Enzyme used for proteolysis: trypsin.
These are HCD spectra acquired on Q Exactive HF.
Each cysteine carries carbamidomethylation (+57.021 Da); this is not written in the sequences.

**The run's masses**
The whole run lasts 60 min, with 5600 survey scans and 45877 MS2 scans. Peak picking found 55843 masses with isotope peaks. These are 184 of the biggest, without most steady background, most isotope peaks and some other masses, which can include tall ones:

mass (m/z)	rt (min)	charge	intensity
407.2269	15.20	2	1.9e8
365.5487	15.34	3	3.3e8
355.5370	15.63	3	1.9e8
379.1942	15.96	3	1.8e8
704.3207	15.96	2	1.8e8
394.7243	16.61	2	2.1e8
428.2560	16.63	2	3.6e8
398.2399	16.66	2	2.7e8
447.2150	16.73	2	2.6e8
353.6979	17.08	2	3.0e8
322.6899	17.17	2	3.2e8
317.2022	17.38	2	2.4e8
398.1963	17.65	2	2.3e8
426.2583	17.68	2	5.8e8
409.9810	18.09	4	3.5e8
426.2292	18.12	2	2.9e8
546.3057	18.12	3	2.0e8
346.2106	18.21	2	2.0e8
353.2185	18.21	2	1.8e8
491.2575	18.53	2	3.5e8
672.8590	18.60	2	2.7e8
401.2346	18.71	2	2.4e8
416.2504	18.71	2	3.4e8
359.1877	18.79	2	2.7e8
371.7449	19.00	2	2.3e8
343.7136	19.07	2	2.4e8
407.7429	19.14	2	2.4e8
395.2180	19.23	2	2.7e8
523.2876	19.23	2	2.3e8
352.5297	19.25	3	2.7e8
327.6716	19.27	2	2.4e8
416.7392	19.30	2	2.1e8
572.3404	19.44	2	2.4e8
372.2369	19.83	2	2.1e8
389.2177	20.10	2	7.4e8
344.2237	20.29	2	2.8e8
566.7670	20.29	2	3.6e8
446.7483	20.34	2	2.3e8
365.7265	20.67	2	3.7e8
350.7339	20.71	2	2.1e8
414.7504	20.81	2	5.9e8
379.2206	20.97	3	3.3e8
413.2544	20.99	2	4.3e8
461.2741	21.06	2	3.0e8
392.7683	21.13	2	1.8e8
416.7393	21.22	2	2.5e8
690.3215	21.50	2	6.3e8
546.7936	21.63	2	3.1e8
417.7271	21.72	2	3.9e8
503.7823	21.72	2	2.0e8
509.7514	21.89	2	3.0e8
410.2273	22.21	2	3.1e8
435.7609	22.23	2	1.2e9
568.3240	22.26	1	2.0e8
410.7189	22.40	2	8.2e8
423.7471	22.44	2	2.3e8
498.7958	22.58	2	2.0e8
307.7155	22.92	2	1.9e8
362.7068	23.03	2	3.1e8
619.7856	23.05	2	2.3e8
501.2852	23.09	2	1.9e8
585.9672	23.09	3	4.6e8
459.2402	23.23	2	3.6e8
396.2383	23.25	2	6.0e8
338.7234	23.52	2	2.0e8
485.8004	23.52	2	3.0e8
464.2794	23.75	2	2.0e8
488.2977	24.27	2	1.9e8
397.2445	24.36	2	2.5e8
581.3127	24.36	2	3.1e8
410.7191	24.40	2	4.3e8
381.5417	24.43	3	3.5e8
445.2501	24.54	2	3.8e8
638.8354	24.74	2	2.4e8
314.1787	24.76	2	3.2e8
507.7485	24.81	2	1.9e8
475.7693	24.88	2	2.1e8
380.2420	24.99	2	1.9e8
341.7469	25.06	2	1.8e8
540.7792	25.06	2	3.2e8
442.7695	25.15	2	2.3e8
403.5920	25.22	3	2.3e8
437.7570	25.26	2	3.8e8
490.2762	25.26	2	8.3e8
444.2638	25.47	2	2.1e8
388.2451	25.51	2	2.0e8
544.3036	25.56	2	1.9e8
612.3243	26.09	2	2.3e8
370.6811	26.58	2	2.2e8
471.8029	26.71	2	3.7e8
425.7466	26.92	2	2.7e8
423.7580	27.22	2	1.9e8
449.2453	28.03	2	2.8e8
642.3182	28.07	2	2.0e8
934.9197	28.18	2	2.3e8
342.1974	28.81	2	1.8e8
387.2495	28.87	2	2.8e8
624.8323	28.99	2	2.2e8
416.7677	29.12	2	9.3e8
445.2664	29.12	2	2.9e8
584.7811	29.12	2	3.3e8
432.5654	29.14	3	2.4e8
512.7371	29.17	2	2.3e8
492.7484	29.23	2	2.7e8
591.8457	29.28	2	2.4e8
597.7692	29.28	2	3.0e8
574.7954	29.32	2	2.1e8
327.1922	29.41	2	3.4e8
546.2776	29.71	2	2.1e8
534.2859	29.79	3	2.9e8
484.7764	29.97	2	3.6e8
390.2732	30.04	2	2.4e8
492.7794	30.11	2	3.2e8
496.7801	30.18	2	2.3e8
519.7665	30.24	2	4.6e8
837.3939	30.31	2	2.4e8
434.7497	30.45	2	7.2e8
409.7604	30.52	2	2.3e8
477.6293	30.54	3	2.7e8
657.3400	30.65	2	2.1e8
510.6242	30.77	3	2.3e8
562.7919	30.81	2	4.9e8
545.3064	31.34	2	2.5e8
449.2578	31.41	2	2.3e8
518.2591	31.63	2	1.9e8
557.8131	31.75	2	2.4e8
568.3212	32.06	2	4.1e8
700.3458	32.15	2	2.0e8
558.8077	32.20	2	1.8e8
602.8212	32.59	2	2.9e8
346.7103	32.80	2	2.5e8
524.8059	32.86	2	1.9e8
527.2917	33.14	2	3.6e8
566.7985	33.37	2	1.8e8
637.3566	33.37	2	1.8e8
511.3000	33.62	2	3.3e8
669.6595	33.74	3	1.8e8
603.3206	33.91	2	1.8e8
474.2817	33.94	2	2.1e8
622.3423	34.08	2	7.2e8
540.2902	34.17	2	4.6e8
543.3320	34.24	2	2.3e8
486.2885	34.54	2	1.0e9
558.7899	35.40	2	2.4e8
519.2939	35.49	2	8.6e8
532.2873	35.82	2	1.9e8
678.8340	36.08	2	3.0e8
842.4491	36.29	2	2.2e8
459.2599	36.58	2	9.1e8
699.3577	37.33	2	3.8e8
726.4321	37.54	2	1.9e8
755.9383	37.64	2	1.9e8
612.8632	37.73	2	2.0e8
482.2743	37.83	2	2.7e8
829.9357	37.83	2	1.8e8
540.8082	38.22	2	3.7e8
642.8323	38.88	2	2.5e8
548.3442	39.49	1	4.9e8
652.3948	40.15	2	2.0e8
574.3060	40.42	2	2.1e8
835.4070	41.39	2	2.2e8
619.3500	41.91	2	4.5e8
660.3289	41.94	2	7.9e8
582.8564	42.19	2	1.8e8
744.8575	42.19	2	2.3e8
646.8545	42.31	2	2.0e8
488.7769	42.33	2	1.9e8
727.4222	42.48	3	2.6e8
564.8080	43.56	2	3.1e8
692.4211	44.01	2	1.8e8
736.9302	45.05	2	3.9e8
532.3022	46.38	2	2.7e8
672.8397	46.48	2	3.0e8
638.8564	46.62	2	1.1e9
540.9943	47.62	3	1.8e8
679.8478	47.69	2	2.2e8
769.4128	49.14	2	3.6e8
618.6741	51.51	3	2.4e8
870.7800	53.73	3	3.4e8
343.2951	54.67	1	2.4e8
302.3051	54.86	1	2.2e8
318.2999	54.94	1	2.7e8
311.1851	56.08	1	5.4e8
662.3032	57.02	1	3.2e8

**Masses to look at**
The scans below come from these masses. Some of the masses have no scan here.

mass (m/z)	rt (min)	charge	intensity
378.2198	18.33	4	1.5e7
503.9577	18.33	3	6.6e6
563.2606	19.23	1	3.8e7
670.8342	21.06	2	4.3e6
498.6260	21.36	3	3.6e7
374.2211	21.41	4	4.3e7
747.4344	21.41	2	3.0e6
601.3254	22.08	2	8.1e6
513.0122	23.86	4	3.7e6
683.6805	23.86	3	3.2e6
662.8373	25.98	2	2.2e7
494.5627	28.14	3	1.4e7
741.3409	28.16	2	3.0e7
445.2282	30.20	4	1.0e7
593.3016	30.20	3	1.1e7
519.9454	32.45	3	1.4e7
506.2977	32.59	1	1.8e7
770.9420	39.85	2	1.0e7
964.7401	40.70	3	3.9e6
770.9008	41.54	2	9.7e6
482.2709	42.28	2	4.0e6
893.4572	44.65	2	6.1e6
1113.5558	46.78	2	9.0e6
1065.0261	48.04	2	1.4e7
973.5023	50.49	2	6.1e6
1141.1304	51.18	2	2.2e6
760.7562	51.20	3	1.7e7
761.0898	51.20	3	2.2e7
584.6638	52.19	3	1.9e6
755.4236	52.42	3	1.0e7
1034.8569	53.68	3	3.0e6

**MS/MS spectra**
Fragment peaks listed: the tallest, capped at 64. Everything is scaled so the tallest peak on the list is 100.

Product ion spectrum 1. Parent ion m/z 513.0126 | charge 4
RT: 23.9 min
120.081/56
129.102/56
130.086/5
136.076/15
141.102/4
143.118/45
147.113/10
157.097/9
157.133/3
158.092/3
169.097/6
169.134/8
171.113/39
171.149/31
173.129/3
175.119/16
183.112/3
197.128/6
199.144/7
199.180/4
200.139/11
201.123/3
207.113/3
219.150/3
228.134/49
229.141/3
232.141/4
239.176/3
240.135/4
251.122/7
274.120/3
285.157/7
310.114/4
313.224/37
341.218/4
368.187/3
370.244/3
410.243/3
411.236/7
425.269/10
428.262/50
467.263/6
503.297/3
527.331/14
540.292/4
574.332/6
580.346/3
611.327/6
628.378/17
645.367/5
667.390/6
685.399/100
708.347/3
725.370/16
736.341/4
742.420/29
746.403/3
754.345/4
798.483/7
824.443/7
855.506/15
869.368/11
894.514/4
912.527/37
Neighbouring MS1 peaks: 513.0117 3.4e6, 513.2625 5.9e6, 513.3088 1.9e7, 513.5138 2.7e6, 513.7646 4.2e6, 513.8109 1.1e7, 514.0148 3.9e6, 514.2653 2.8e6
Peptide matches:
  VVGDHINQAGSFVNADHLR (90%)
Fragment assignments:
immonium F 120.081
y1-NH3 158.092
a2 171.149
y1 175.119
b2 199.144
b7++ 368.187
y3 425.269
y4 540.292
y5 611.327
y6-NH3 708.347
y6 725.370
y7 824.443

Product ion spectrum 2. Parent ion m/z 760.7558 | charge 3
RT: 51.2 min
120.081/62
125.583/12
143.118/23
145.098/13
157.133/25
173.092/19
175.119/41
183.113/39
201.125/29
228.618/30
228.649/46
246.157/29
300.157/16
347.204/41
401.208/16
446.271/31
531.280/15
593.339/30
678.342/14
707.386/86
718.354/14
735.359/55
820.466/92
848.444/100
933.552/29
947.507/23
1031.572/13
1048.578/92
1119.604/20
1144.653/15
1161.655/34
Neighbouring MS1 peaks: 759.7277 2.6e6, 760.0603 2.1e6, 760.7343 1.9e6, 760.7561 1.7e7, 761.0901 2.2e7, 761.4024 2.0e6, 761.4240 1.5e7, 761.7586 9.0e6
Peptide matches:
  RQM[Oxidation]VFGIVTAIDLLNFVTAR (99%)
Fragment assignments:
immonium F 120.081
int(TA-CO) 145.098
int(TA) 173.092
y1 175.119
int(VT-H2O) 183.113
int(VT) 201.125
y2 246.157
int(AID) 300.157
y3 347.204
y4 446.271
b4 531.280
y5 593.339
b5 678.342
y6 707.386
b6 735.359
y7 820.466
b7 848.444
y8 933.552
b8 947.507
y9-NH3 1031.572
b9 1048.578
b10 1119.604
y10-NH3 1144.653
y10 1161.655

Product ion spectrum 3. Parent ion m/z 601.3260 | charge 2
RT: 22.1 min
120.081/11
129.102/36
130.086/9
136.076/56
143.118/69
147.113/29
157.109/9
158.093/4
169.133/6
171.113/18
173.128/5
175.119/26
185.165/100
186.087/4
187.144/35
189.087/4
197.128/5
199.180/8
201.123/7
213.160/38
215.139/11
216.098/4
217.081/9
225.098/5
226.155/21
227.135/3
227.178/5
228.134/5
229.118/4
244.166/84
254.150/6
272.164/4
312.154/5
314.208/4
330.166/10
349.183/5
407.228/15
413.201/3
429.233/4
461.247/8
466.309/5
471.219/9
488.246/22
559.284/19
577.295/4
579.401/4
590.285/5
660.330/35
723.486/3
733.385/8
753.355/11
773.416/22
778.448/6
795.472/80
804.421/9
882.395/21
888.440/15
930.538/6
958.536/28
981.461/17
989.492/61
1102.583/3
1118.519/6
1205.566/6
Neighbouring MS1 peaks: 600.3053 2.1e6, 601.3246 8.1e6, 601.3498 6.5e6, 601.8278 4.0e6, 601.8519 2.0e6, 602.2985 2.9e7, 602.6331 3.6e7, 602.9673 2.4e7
Peptide matches:
  VITDLTAPSER (99%)
Fragment assignments:
y1-H2O 157.109
y1-NH3 158.093
y1 175.119
a2 185.165
b2 213.160
int(ITD-H2O) 312.154
b3 314.208
int(ITD) 330.166
b4 429.233
y4-NH3 471.219
y4 488.246
y5 559.284
y6 660.330
y7 773.416
y8 888.440
y9 989.492
y10 1102.583
Another precursor seems to contribute: GITINTSHVEYETANR/3 at m/z 602.30, with b2 171.113, y4 461.247, y5 590.285, y6 753.355, y7 882.395, y8 981.461, y9 1118.519

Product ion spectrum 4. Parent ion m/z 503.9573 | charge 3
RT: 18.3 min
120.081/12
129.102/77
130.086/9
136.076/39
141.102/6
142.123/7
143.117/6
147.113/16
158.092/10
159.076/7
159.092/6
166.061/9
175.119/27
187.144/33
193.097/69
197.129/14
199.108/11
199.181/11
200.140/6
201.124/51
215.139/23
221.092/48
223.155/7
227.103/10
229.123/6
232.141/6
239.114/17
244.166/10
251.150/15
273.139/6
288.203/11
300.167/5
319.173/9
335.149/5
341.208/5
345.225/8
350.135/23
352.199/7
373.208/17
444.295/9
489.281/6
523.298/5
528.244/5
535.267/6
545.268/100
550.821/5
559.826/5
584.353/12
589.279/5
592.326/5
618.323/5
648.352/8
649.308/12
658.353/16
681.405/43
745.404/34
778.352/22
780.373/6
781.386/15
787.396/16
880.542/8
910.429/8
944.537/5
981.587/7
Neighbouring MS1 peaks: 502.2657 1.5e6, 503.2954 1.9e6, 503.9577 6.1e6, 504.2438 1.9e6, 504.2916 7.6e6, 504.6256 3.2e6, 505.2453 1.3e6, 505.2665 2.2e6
Peptide matches:
  LTIHTAKPGM[Oxidation]VIGR (99%)
Fragment assignments:
y1-NH3 158.092
y1 175.119
a2 187.144
b2-H2O 197.129
b2 215.139
y2 232.141
y7-CH4SO++ 341.208
y3 345.225
y7++ 373.208
y4 444.295
y10++ 523.298
y6-CH4SO 584.353
y6 648.352
y7-CH4SO 681.405
y7 745.404
y9-CH4SO 880.542
y9 944.537
y10-CH4SO 981.587

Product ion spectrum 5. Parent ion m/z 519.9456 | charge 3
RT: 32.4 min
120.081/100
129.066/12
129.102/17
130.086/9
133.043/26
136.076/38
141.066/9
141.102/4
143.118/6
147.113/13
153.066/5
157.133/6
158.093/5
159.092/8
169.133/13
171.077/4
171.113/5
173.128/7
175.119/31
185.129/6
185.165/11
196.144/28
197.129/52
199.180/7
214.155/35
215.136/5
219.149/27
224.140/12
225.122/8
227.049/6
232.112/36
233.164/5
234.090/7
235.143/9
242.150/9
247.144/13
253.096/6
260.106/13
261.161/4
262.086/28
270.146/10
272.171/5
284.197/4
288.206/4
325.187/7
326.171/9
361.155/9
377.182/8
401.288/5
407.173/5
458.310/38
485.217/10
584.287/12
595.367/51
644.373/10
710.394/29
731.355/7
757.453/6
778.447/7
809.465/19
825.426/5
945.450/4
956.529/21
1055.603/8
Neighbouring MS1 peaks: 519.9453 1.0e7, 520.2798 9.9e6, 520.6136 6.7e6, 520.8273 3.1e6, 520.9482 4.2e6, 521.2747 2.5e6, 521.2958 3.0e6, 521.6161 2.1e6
Peptide matches:
  QLTCVFVDHGLLR (99%)
Fragment assignments:
immonium F 120.081
immonium C(cam) 133.043
int(GL-CO) 143.118
y1-NH3 158.093
int(GL) 171.113
y1 175.119
a2 214.155
int(VF-CO) 219.149
b2-H2O 224.140
b2-NH3 225.122
int(CV-CO) 232.112
int(TC-CO) 234.090
b2 242.150
int(VF) 247.144
int(DH) 253.096
int(CV) 260.106
int(TC) 262.086
int(GLL) 284.197
y2 288.206
b3-H2O 325.187
b3-NH3 326.171
int(TCV) 361.155
y3 401.288
int(CVF) 407.173
y4 458.310
b4-H2O 485.217
b5-H2O 584.287
y5 595.367
y6 710.394
b6-H2O 731.355
y7 809.465
b8-H2O 945.450
y8 956.529
y9 1055.603

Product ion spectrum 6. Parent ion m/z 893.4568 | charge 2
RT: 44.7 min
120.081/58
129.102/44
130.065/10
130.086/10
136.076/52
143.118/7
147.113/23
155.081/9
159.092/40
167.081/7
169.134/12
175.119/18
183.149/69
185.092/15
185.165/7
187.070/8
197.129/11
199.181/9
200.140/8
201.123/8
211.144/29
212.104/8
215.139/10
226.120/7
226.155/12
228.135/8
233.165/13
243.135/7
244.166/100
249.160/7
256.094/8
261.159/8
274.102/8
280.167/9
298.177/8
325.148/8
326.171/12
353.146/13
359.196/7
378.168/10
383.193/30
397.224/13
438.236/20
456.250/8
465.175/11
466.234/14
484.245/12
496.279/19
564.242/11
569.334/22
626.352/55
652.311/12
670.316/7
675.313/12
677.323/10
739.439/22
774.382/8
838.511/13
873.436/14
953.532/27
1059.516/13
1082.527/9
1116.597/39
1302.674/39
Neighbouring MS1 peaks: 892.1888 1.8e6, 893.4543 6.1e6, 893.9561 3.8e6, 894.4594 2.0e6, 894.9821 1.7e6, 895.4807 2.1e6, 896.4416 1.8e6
Peptide matches:
  EGSPIWYDVIGPLDPK (99%)
Fragment assignments:
y1-H2O 129.102
y1-NH3 130.086
immonium Y 136.076
y1 147.113
int(GP) 155.081
immonium W 159.092
int(SP-H2O) 167.081
int(PI-CO) 183.149
int(SP) 185.092
b2 187.070
int(PI) 211.144
y2-H2O 226.155
y2 244.166
b3-H2O 256.094
b3 274.102
int(SPI-H2O) 280.167
int(SPI) 298.177
int(PLD) 326.171
b4-H2O 353.146
y3 359.196
int(YDV) 378.168
int(GPLD) 383.193
int(PIW) 397.224
int(WYD) 465.175
b5-H2O 466.234
b5 484.245
int(WYDV) 564.242
y5 569.334
y6 626.352
b6-H2O 652.311
b6 670.316
int(PIWYD) 675.313
y7 739.439
int(PIWYDV) 774.382
y8 838.511
y9 953.532
y10 1116.597
y11 1302.674

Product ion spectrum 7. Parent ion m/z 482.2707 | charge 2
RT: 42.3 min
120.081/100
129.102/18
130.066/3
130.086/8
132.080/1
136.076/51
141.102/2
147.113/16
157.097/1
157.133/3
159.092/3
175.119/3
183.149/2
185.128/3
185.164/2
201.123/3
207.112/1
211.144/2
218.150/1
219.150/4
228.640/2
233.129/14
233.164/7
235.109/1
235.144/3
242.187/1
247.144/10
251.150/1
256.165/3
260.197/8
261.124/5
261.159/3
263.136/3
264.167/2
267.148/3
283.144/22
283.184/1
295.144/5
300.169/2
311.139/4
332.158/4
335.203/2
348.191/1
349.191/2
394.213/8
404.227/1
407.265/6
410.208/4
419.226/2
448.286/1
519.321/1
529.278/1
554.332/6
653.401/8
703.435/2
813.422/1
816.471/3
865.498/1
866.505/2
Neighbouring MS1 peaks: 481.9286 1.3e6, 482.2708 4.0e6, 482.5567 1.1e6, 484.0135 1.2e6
Peptide matches:
  FYVFFIK (99%)
Fragment assignments:
immonium F 120.081
y1-H2O 129.102
y1-NH3 130.086
immonium Y 136.076
y1 147.113
int(VF-CO) 219.150
int(FI-CO) 233.164
y2-H2O 242.187
int(VF) 247.144
y2 260.197
int(FI) 261.159
int(FF-CO) 267.148
a2 283.144
int(FF) 295.144
b2 311.139
int(VFF) 394.213
y3 407.265
b3 410.208
y4 554.332
y5 653.401
y6 816.471

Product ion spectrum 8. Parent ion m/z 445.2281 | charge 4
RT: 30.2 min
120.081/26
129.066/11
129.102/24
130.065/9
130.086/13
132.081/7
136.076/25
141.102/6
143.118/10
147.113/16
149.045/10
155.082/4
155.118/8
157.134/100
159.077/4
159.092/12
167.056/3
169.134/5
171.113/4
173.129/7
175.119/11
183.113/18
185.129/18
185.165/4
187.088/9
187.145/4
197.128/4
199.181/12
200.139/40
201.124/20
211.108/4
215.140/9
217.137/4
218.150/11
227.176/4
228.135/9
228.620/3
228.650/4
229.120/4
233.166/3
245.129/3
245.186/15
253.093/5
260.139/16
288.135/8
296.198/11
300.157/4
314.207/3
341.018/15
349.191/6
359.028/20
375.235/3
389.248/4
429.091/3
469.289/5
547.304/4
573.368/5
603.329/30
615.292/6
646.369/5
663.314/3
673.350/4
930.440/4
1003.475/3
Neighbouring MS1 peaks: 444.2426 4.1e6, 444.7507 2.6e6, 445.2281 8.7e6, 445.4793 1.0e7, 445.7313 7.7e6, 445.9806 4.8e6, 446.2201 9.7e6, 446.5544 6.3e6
Peptide matches:
  ALNLDAIHDTVHEMAK (90%)
Fragment assignments:
y1-H2O 129.102
y1-NH3 130.086
y1 147.113
a2 157.134
b2 185.129
y2-H2O 200.139
y2-NH3 201.124
y2 218.150
int(LDA) 300.157
y3 349.191
y5 615.292
y8 930.440

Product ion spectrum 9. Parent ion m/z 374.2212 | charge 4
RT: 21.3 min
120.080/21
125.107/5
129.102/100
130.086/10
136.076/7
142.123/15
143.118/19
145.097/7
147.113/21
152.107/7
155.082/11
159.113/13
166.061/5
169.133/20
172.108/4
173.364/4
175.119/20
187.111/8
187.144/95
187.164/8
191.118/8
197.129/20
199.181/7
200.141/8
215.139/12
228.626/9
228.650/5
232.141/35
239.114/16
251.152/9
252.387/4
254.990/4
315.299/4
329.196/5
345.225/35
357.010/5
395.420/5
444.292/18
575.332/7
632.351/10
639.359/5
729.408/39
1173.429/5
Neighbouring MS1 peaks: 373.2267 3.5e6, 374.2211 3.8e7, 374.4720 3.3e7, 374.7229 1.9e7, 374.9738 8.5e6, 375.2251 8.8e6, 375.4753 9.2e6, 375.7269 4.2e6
Compared with scan 4, the neutral mass is about 15.99 Da lighter. The peaks in common include that scan's b2, y1, y2, y3 and y4. Shifted by that mass: that scan's y6 to 632.351, y7 to 729.408.
Peptide matches:
  LTIHTAKPGMVIGR (99%)
Fragment assignments:
int(PG) 155.082
y1 175.119
a2 187.144
b2-H2O 197.129
int(AK) 200.141
b2 215.139
y2 232.141
int(HT) 239.114
int(IH) 251.152
y3 345.225
y4 444.292
y5 575.332
y6 632.351
y7 729.408

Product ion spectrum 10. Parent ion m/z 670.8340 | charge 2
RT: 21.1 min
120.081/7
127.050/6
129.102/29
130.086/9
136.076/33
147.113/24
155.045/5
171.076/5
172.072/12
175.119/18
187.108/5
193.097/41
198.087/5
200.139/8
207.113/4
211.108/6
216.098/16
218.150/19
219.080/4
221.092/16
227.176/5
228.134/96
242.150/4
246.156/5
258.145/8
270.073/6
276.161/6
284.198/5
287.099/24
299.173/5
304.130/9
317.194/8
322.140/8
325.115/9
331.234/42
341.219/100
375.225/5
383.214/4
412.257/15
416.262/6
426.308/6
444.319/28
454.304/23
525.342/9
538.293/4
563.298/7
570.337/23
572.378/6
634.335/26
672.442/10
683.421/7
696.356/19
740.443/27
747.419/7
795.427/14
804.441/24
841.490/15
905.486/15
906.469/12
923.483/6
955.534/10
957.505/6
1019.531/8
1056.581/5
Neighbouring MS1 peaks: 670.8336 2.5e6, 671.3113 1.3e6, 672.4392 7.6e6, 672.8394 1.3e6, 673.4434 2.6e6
Peptide matches:
  GYTNTGIAM[Oxidation]VAAR (99%)
Fragment assignments:
immonium Y 136.076
y1 175.119
a2 193.097
b2 221.092
int(GIA) 242.150
y2 246.156
b3-H2O 304.130
y3 317.194
b3 322.140
y4 416.262
y5 563.298
y6-CH4SO 570.337
y6 634.335
y7-CH4SO 683.421
y8-CH4SO 740.443
y7 747.419
y8 804.441
y9-CH4SO 841.490
y9 905.486
y10-CH4SO 955.534
y10 1019.531
y11-CH4SO 1056.581

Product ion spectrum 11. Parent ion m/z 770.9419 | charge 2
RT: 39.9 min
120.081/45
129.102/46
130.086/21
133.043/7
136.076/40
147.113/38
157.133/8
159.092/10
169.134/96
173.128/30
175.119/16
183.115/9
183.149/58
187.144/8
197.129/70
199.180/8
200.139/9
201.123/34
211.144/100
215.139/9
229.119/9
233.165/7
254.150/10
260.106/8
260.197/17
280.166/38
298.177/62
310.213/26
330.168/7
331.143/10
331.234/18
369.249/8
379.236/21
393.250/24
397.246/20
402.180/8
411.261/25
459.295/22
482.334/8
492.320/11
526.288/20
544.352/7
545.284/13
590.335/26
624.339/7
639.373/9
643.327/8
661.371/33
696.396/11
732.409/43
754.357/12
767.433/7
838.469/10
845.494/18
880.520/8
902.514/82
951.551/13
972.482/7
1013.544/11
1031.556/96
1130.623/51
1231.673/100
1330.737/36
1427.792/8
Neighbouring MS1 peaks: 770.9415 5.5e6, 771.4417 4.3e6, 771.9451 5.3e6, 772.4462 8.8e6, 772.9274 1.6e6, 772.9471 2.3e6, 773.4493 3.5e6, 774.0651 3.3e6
Peptide matches:
  IPVTVEGLAAMQALK (99%)
Fragment assignments:
y1-H2O 129.102
y1-NH3 130.086
y1 147.113
int(PV-CO) 169.134
int(VT-CO) 173.128
a2 183.149
int(PV) 197.129
int(VT) 201.123
b2 211.144
int(VE) 229.119
int(MQ) 260.106
y2 260.197
int(PVT-H2O) 280.166
int(PVT) 298.177
b3 310.213
int(TVE) 330.168
int(AMQ) 331.143
y3 331.234
b4-H2O 393.250
int(PVTV) 397.246
int(AAMQ) 402.180
b4 411.261
y4 459.295
b5-H2O 492.320
int(PVTVE) 526.288
y5 590.335
b6 639.373
y6 661.371
b7 696.396
y7 732.409
y8 845.494
b9 880.520
y9 902.514
b10 951.551
y10-H2O 1013.544
y10 1031.556
y11 1130.623
y12 1231.673
y13 1330.737
y14 1427.792

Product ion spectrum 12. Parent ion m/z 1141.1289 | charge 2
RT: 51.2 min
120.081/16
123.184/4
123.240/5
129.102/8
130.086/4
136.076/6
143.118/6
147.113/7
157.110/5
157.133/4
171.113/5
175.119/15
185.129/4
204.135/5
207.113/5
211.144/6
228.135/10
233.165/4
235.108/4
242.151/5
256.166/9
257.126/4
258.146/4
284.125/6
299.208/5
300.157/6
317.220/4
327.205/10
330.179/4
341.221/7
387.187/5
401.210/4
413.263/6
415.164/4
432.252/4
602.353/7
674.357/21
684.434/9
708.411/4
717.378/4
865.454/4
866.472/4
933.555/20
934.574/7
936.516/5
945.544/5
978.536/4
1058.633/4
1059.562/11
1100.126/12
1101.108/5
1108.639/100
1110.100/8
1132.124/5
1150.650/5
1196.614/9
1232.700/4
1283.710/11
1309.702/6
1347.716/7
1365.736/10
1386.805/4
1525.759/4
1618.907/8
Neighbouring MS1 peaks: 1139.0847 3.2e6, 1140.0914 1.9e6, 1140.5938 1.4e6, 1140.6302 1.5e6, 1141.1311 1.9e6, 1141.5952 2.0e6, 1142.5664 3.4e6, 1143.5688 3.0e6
Peptide matches:
  RQM[Oxidation]VFGIVTAIDLLNFVTAR picked at isotope +1 (60%)
  something else (40%)
Fragment assignments:
immonium F 120.081
y1-H2O 157.110
y1 175.119
y3-NH3 330.179
b12++ 674.357
y13-NH3++ 708.411
y8 933.555
prec-CH4SO++ 1108.639
prec-NH3++ 1132.124
b11 1232.700
b12-CH4SO 1283.710
b12 1347.716

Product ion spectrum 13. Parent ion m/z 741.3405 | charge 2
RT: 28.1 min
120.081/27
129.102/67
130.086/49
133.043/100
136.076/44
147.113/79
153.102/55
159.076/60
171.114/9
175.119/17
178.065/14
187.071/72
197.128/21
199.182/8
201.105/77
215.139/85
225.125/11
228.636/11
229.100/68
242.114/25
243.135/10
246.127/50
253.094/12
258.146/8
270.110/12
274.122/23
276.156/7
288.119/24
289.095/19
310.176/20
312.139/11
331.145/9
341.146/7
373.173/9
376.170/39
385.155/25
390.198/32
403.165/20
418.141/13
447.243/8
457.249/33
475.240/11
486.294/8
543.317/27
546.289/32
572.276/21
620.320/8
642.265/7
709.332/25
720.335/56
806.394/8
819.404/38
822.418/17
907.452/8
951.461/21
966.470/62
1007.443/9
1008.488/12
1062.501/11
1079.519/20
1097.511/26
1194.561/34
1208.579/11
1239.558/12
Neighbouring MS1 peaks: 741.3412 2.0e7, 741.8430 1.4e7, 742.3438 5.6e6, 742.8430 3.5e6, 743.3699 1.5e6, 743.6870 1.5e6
Peptide matches:
  CLEATTWYPANR (90%)
Fragment assignments:
a1 133.043
immonium Y 136.076
y1 175.119
a2 246.127
b2 274.122
b3-H2O 385.155
b3 403.165
y4 457.249
y5 620.320
y6 806.394
y7 907.452
b8-H2O 1007.443
y8 1008.488
y9-NH3 1062.501
y9 1079.519
y10 1208.579

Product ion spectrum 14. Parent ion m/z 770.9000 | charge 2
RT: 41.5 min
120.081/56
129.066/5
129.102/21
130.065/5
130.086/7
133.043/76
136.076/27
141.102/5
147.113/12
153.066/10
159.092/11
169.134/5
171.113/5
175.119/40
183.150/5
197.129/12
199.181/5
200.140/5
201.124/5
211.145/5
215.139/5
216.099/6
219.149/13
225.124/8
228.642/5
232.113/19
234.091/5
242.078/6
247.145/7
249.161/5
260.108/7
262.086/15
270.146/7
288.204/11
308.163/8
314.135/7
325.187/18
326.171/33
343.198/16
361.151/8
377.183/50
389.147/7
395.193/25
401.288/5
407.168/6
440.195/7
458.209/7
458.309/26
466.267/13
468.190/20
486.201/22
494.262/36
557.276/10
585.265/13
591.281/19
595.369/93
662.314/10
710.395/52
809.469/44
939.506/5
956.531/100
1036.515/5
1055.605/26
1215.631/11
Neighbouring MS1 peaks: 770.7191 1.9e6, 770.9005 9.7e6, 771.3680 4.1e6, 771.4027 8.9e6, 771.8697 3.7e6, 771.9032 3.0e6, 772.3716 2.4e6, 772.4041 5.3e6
Relative to scan 5, the neutral mass is about 17.03 Da lighter. The peaks in common include that scan's y2, y3, y4, y5, y6, y7, y8 and y9. Moved by the same mass: scan 5's b2 to 225.124.
Peptide matches:
  [Gln->pyro-Glu]-QLTCVFVDHGLLR (99%)
Fragment assignments:
immonium F 120.081
immonium C(cam) 133.043
int(GL) 171.113
y1 175.119
a2 197.129
int(LT) 215.139
int(VF-CO) 219.149
b2 225.124
int(CV-CO) 232.113
int(TC-CO) 234.091
int(VF) 247.145
int(CV) 260.108
int(TC) 262.086
y2 288.204
b3-H2O 308.163
b3 326.171
y3 401.288
a4 458.209
y4 458.309
b4-H2O 468.190
b4 486.201
a5 557.276
b5 585.265
y5 595.369
y6 710.395
y7 809.469
y8-NH3 939.506
y8 956.531
y9 1055.605
y10 1215.631

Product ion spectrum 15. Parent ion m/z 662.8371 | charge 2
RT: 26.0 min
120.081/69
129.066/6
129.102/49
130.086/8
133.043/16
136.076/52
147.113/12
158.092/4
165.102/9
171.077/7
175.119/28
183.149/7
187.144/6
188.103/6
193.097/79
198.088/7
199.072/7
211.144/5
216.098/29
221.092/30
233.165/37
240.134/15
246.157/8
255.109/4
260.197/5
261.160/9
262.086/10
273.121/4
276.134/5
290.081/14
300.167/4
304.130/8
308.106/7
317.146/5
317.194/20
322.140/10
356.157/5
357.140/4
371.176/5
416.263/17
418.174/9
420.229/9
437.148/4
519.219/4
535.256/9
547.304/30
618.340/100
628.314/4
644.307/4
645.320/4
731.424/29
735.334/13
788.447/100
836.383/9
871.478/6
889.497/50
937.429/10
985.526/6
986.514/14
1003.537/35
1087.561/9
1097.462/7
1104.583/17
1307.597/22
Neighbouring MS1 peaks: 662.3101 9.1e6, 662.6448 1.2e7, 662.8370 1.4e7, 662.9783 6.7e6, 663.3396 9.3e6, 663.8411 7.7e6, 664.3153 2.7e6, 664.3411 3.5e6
Compared with scan 10, the neutral mass is about 15.99 Da lighter. Recurring here: scan 10's b2, b3, y1, y2, y3 and y4. Shifted by that mass: scan 10's y5 to 547.304, y6 to 618.340, y7 to 731.424, y8 to 788.447, y9 to 889.497.
Peptide matches:
  GYTNTGIAMVAAR (99%)
Fragment assignments:
immonium Y 136.076
y1-NH3 158.092
y1 175.119
int(TN-CO) 188.103
a2 193.097
int(TN-H2O) 198.088
int(TN) 216.098
b2 221.092
y2 246.157
int(NTG-H2O) 255.109
int(NTG) 273.121
y3-NH3 300.167
b3-H2O 304.130
int(TNT) 317.146
y3 317.194
b3 322.140
y4 416.263
b4-H2O 418.174
b5-H2O 519.219
y5 547.304
y6 618.340
y7 731.424
y8 788.447
y9-H2O 871.478
y9 889.497
y10-H2O 985.526
y10-NH3 986.514
y10 1003.537
y11-NH3 1087.561
y11 1104.583
Another precursor seems to contribute: IFCEKPLCTTAEDCLK/3 at m/z 662.31, with y1 147.113, y2 260.197, b2 261.160, y3 420.229, y4 535.256, y6 735.334, y7 836.383, y8 937.429, y9 1097.462, y11 1307.597

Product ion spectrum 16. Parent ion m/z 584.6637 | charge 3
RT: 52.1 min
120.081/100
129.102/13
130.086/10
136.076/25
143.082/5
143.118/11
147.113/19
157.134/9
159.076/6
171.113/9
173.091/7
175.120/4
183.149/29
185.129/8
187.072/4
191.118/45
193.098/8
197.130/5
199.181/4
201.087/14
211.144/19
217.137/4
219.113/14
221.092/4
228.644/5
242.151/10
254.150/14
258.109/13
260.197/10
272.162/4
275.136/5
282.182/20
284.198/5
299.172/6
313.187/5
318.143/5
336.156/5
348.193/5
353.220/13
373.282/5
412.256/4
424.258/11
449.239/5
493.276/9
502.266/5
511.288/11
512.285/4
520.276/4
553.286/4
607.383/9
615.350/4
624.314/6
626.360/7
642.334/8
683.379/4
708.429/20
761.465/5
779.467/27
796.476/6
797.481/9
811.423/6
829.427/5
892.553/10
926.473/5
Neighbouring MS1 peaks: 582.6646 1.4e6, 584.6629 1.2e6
Peptide matches:
  AFPLAAASMLATSFLIK (99%)
Fragment assignments:
immonium F 120.081
y1-H2O 129.102
y1-NH3 130.086
y1 147.113
a2 191.118
b2 219.113
y2 260.197
int(PLA) 282.182
int(TSF-H2O) 318.143
int(TSF) 336.156
int(SFL) 348.193
int(PLAA) 353.220
y3 373.282
int(PLAAA) 424.258
int(TSFL) 449.239
int(PLAAAS) 511.288
y5 607.383
y6 708.429
y7 779.467
y8 892.553

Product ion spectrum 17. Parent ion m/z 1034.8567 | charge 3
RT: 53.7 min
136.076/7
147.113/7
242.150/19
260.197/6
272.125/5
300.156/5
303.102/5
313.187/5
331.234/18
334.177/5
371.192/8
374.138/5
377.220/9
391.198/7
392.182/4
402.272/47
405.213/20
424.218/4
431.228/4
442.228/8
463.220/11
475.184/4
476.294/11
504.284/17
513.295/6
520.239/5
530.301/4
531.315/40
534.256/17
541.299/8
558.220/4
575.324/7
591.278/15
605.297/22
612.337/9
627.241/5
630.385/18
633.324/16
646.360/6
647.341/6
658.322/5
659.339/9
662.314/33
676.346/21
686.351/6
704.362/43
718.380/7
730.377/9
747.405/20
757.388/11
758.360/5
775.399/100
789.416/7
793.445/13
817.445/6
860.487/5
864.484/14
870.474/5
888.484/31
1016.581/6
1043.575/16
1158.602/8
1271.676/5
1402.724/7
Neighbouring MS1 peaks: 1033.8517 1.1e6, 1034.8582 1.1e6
Peptide matches:
  [Acetyl]-MEATTSLLDAAAVGDLVMLDPLSEESLLR (90%)
Fragment assignments:
b2 303.102
b3 374.138
b4 475.184
b5-H2O 558.220
y9 1043.575
y10 1158.602
y11 1271.676
y12 1402.724

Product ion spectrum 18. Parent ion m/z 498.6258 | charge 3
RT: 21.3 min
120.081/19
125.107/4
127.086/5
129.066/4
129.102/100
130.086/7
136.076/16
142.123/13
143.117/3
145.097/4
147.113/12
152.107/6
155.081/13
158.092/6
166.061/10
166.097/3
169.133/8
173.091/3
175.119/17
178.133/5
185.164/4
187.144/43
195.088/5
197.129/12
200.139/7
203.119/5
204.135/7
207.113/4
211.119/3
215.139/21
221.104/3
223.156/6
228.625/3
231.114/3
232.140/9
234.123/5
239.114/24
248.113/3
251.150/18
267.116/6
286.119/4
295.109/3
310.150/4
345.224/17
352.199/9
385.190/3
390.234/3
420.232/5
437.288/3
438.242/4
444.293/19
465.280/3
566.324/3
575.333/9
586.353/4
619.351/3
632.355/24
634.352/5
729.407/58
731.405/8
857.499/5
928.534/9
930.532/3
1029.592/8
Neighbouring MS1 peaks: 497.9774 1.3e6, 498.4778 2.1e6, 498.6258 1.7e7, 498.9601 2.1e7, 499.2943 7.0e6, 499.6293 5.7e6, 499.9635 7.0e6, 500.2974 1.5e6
The same neutral mass as scan 9, in a different charge state and at about the same time. The peaks in common include scan 9's b2, y1, y2, y3, y4, y5, y6 and y7.
Peptide matches:
  LTIHTAKPGMVIGR (99%)
Fragment assignments:
int(PG-CO) 127.086
int(TA-CO) 145.097
int(PG) 155.081
y1-NH3 158.092
int(TA) 173.091
y1 175.119
a2 187.144
b2-H2O 197.129
int(AK) 200.139
int(MV-CO) 203.119
int(HT-CO) 211.119
b2 215.139
int(HT-H2O) 221.104
int(IH-CO) 223.156
int(MV) 231.114
y2 232.140
int(HT) 239.114
int(IH) 251.150
int(PGM) 286.119
int(HTA) 310.150
y3 345.224
int(TIH) 352.199
int(PGMV) 385.190
a4 437.288
int(HTAK) 438.242
y4 444.293
b4 465.280
b5 566.324
y5 575.333
b6-H2O 619.351
y6 632.355
y7 729.407
y8 857.499
y9 928.534
y10 1029.592

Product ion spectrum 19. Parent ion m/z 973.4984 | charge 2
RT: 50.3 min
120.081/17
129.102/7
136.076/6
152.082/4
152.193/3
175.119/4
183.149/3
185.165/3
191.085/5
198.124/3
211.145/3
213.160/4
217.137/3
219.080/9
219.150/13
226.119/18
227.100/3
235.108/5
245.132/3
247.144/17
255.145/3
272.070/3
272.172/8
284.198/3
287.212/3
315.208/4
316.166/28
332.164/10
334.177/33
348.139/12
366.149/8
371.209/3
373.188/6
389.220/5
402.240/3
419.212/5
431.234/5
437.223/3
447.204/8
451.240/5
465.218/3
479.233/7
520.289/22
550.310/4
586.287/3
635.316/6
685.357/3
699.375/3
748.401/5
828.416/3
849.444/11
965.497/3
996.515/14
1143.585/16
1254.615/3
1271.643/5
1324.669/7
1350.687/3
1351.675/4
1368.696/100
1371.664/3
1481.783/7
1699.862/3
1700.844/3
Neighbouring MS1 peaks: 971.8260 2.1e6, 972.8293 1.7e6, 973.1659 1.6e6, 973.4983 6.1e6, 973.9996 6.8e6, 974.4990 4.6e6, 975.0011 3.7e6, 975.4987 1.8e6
Peptide matches: unknown

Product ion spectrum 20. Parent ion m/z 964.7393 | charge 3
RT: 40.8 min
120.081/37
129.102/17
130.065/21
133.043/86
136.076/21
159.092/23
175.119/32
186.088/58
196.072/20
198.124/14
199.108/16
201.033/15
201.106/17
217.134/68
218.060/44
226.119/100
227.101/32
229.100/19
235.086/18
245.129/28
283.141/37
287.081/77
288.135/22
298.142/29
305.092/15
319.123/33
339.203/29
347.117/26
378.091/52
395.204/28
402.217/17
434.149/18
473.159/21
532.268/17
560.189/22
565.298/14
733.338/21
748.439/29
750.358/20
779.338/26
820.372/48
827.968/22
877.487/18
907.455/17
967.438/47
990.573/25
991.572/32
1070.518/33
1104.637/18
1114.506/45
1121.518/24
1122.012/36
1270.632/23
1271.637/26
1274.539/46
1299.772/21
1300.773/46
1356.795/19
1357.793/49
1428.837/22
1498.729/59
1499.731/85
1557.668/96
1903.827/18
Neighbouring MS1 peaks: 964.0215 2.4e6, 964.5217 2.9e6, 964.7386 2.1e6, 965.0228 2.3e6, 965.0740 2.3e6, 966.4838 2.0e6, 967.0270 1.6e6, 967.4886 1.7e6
Peptide matches:
  GCCWSPQIGTSTPWCFFSSNHGYR (99%)
Fragment assignments:
immonium F 120.081
immonium C(cam) 133.043
immonium Y 136.076
immonium W 159.092
y1 175.119
b2 218.060
int(PQI) 339.203
b3 378.091
y3 395.204
int(CWS) 434.149
y4 532.268
y6 733.338
y12++ 779.338
y7 820.372
y8 967.438
y9 1114.506
y19++ 1121.518
y19++ M+1 1122.012
y10 1274.539
y12 1557.668
y16 1903.827

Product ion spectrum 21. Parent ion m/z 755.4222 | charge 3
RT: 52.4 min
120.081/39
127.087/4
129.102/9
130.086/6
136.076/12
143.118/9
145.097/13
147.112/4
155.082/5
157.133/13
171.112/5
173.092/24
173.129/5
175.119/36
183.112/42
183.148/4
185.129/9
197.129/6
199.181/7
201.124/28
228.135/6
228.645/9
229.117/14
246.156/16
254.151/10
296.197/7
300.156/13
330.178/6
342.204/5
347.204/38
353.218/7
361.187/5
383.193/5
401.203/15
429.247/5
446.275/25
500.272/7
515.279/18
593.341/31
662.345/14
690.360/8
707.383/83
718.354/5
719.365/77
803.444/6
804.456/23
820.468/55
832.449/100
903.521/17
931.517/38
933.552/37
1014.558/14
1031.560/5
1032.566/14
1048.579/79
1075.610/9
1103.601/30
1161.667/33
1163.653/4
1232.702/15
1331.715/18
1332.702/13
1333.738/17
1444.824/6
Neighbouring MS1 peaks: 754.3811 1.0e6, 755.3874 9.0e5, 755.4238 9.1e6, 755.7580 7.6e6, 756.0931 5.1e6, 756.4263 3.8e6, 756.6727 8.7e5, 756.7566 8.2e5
Compared with scan 2, this peptide measures about 16.00 Da lighter. The peaks in common include scan 2's y2, y3, y4, y5, y6, y7, y8 and y10. Shifted by that mass: scan 2's b4 to 515.279, b5 to 662.345, b6 to 719.365, b7 to 832.449, b8 to 931.517.
Peptide matches:
  RQMVFGIVTAIDLLNFVTAR (99%)
Fragment assignments:
immonium F 120.081
int(GI-CO) 143.118
int(TA-CO) 145.097
int(TA-H2O) 155.082
int(AI-CO) 157.133
int(GI) 171.112
int(TA) 173.092
int(VT-CO) 173.129
y1 175.119
int(VT-H2O) 183.112
int(AI) 185.129
int(VT) 201.124
int(LN) 228.135
int(ID) 229.117
y2 246.156
int(AID) 300.156
y3-NH3 330.178
int(IDL) 342.204
y3 347.204
int(NFV) 361.187
int(TAID) 401.203
y4-NH3 429.247
y4 446.275
b4 515.279
y5 593.341
b5 662.345
y6-NH3 690.360
y6 707.383
b6 719.365
y7-NH3 803.444
a7 804.456
y7 820.468
b7 832.449
a8 903.521
b8 931.517
y8 933.552
b9-H2O 1014.558
y9-NH3 1031.560
b9 1032.566
y9 1048.579
a10 1075.610
b10 1103.601
y10 1161.667
y11 1232.702
b12 1331.715
y12 1333.738

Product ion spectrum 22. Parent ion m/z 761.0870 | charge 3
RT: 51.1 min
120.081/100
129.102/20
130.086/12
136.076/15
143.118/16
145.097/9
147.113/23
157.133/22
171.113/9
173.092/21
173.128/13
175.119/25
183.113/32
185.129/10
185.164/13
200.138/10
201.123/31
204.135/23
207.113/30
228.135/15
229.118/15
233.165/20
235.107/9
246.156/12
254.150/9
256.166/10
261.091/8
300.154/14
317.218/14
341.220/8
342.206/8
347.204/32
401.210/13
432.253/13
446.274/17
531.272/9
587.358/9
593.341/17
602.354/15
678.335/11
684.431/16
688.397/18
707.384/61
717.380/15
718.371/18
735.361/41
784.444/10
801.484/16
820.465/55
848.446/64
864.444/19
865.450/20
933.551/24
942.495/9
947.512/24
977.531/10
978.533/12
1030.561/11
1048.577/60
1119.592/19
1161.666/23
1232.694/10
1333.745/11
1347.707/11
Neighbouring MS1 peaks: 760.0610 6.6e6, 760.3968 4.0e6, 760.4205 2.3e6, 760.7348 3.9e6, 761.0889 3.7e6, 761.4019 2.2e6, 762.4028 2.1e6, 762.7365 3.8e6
Peptide matches:
  RQM[Oxidation]VFGIVTAIDLLNFVTAR picked at isotope +1 (99%)
Fragment assignments:
immonium F 120.081
int(GI-CO) 143.118
int(TA-CO) 145.097
int(AI-CO) 157.133
int(GI) 171.113
int(TA) 173.092
int(VT-CO) 173.128
y1 175.119
int(VT-H2O) 183.113
int(AI) 185.129
int(LN-CO) 200.138
int(VT) 201.123
int(LN) 228.135
int(ID) 229.118
y2 246.156
int(AID) 300.154
int(LLN) 341.220
y3 347.204
y4 446.274
b4 531.272
y5 593.341
b5 678.335
y6 707.384
b6 735.361
b7-CH4SO 784.444
y7 820.465
b7 848.446
y8 933.551
b8 947.512
b9-H2O 1030.561
b10 1119.592
y10 1161.666
b11 1232.694
y12 1333.745
b12 1347.707

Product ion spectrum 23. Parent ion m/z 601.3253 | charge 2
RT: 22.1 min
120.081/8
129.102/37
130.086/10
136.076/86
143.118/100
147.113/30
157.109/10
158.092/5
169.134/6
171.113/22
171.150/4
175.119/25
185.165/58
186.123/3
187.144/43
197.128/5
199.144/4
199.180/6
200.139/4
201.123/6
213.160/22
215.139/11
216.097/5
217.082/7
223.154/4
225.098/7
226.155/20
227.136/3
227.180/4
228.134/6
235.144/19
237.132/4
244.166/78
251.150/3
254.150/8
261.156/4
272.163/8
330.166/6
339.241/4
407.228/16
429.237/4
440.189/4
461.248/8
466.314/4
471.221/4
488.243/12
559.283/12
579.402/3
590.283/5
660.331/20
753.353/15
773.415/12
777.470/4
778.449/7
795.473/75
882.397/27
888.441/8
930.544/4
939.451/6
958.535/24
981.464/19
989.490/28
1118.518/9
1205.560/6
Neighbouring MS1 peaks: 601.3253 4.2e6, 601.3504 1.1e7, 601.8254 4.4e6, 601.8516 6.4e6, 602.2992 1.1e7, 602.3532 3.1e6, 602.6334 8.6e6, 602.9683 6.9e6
The same precursor as scan 3 and at about the same time. The peaks in common include scan 3's b4, y1, y4, y5, y6, y7, y8 and y9.
Peptide matches:
  VITDLTAPSER (99%)
Fragment assignments:
y1-H2O 157.109
y1-NH3 158.092
y1 175.119
a2 185.165
b2 213.160
int(ITD) 330.166
b4 429.237
y4-NH3 471.221
y4 488.243
y5 559.283
y6 660.331
y7 773.415
y8 888.441
y9 989.490
Another precursor seems to contribute: GITINTSHVEYETANR/3 at m/z 602.30, with b2 171.113, b3 272.163, y4 461.248, y6 753.353, y7 882.397, y8 981.464, y9 1118.518, y10 1205.560

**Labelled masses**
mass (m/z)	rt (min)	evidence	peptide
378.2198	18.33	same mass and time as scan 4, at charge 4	LTIHTAKPGM[Oxidation]VIGR
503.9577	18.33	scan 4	LTIHTAKPGM[Oxidation]VIGR
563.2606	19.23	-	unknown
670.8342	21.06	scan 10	GYTNTGIAM[Oxidation]VAAR
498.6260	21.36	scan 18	LTIHTAKPGMVIGR
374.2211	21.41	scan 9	LTIHTAKPGMVIGR
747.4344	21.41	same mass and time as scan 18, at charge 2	LTIHTAKPGMVIGR
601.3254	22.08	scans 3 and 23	VITDLTAPSER
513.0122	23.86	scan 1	VVGDHINQAGSFVNADHLR
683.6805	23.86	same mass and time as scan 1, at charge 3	VVGDHINQAGSFVNADHLR
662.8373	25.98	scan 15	GYTNTGIAMVAAR
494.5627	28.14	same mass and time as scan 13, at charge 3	CLEATTWYPANR
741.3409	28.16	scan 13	CLEATTWYPANR
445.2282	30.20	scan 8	ALNLDAIHDTVHEMAK
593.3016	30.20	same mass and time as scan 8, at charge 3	ALNLDAIHDTVHEMAK
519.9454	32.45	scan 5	QLTCVFVDHGLLR
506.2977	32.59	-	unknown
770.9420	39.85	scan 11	IPVTVEGLAAMQALK
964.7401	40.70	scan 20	GCCWSPQIGTSTPWCFFSSNHGYR
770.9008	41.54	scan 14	[Gln->pyro-Glu]-QLTCVFVDHGLLR
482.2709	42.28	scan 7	FYVFFIK
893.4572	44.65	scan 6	EGSPIWYDVIGPLDPK
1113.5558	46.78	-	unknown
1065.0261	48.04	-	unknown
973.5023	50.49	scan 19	unknown
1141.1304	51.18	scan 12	RQM[Oxidation]VFGIVTAIDLLNFVTAR picked at isotope +1 (uncertain)
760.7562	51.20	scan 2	RQM[Oxidation]VFGIVTAIDLLNFVTAR
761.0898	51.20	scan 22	RQM[Oxidation]VFGIVTAIDLLNFVTAR picked at isotope +1
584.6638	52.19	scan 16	AFPLAAASMLATSFLIK
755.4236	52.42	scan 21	RQMVFGIVTAIDLLNFVTAR
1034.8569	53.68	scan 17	[Acetyl]-MEATTSLLDAAAVGDLVMLDPLSEESLLR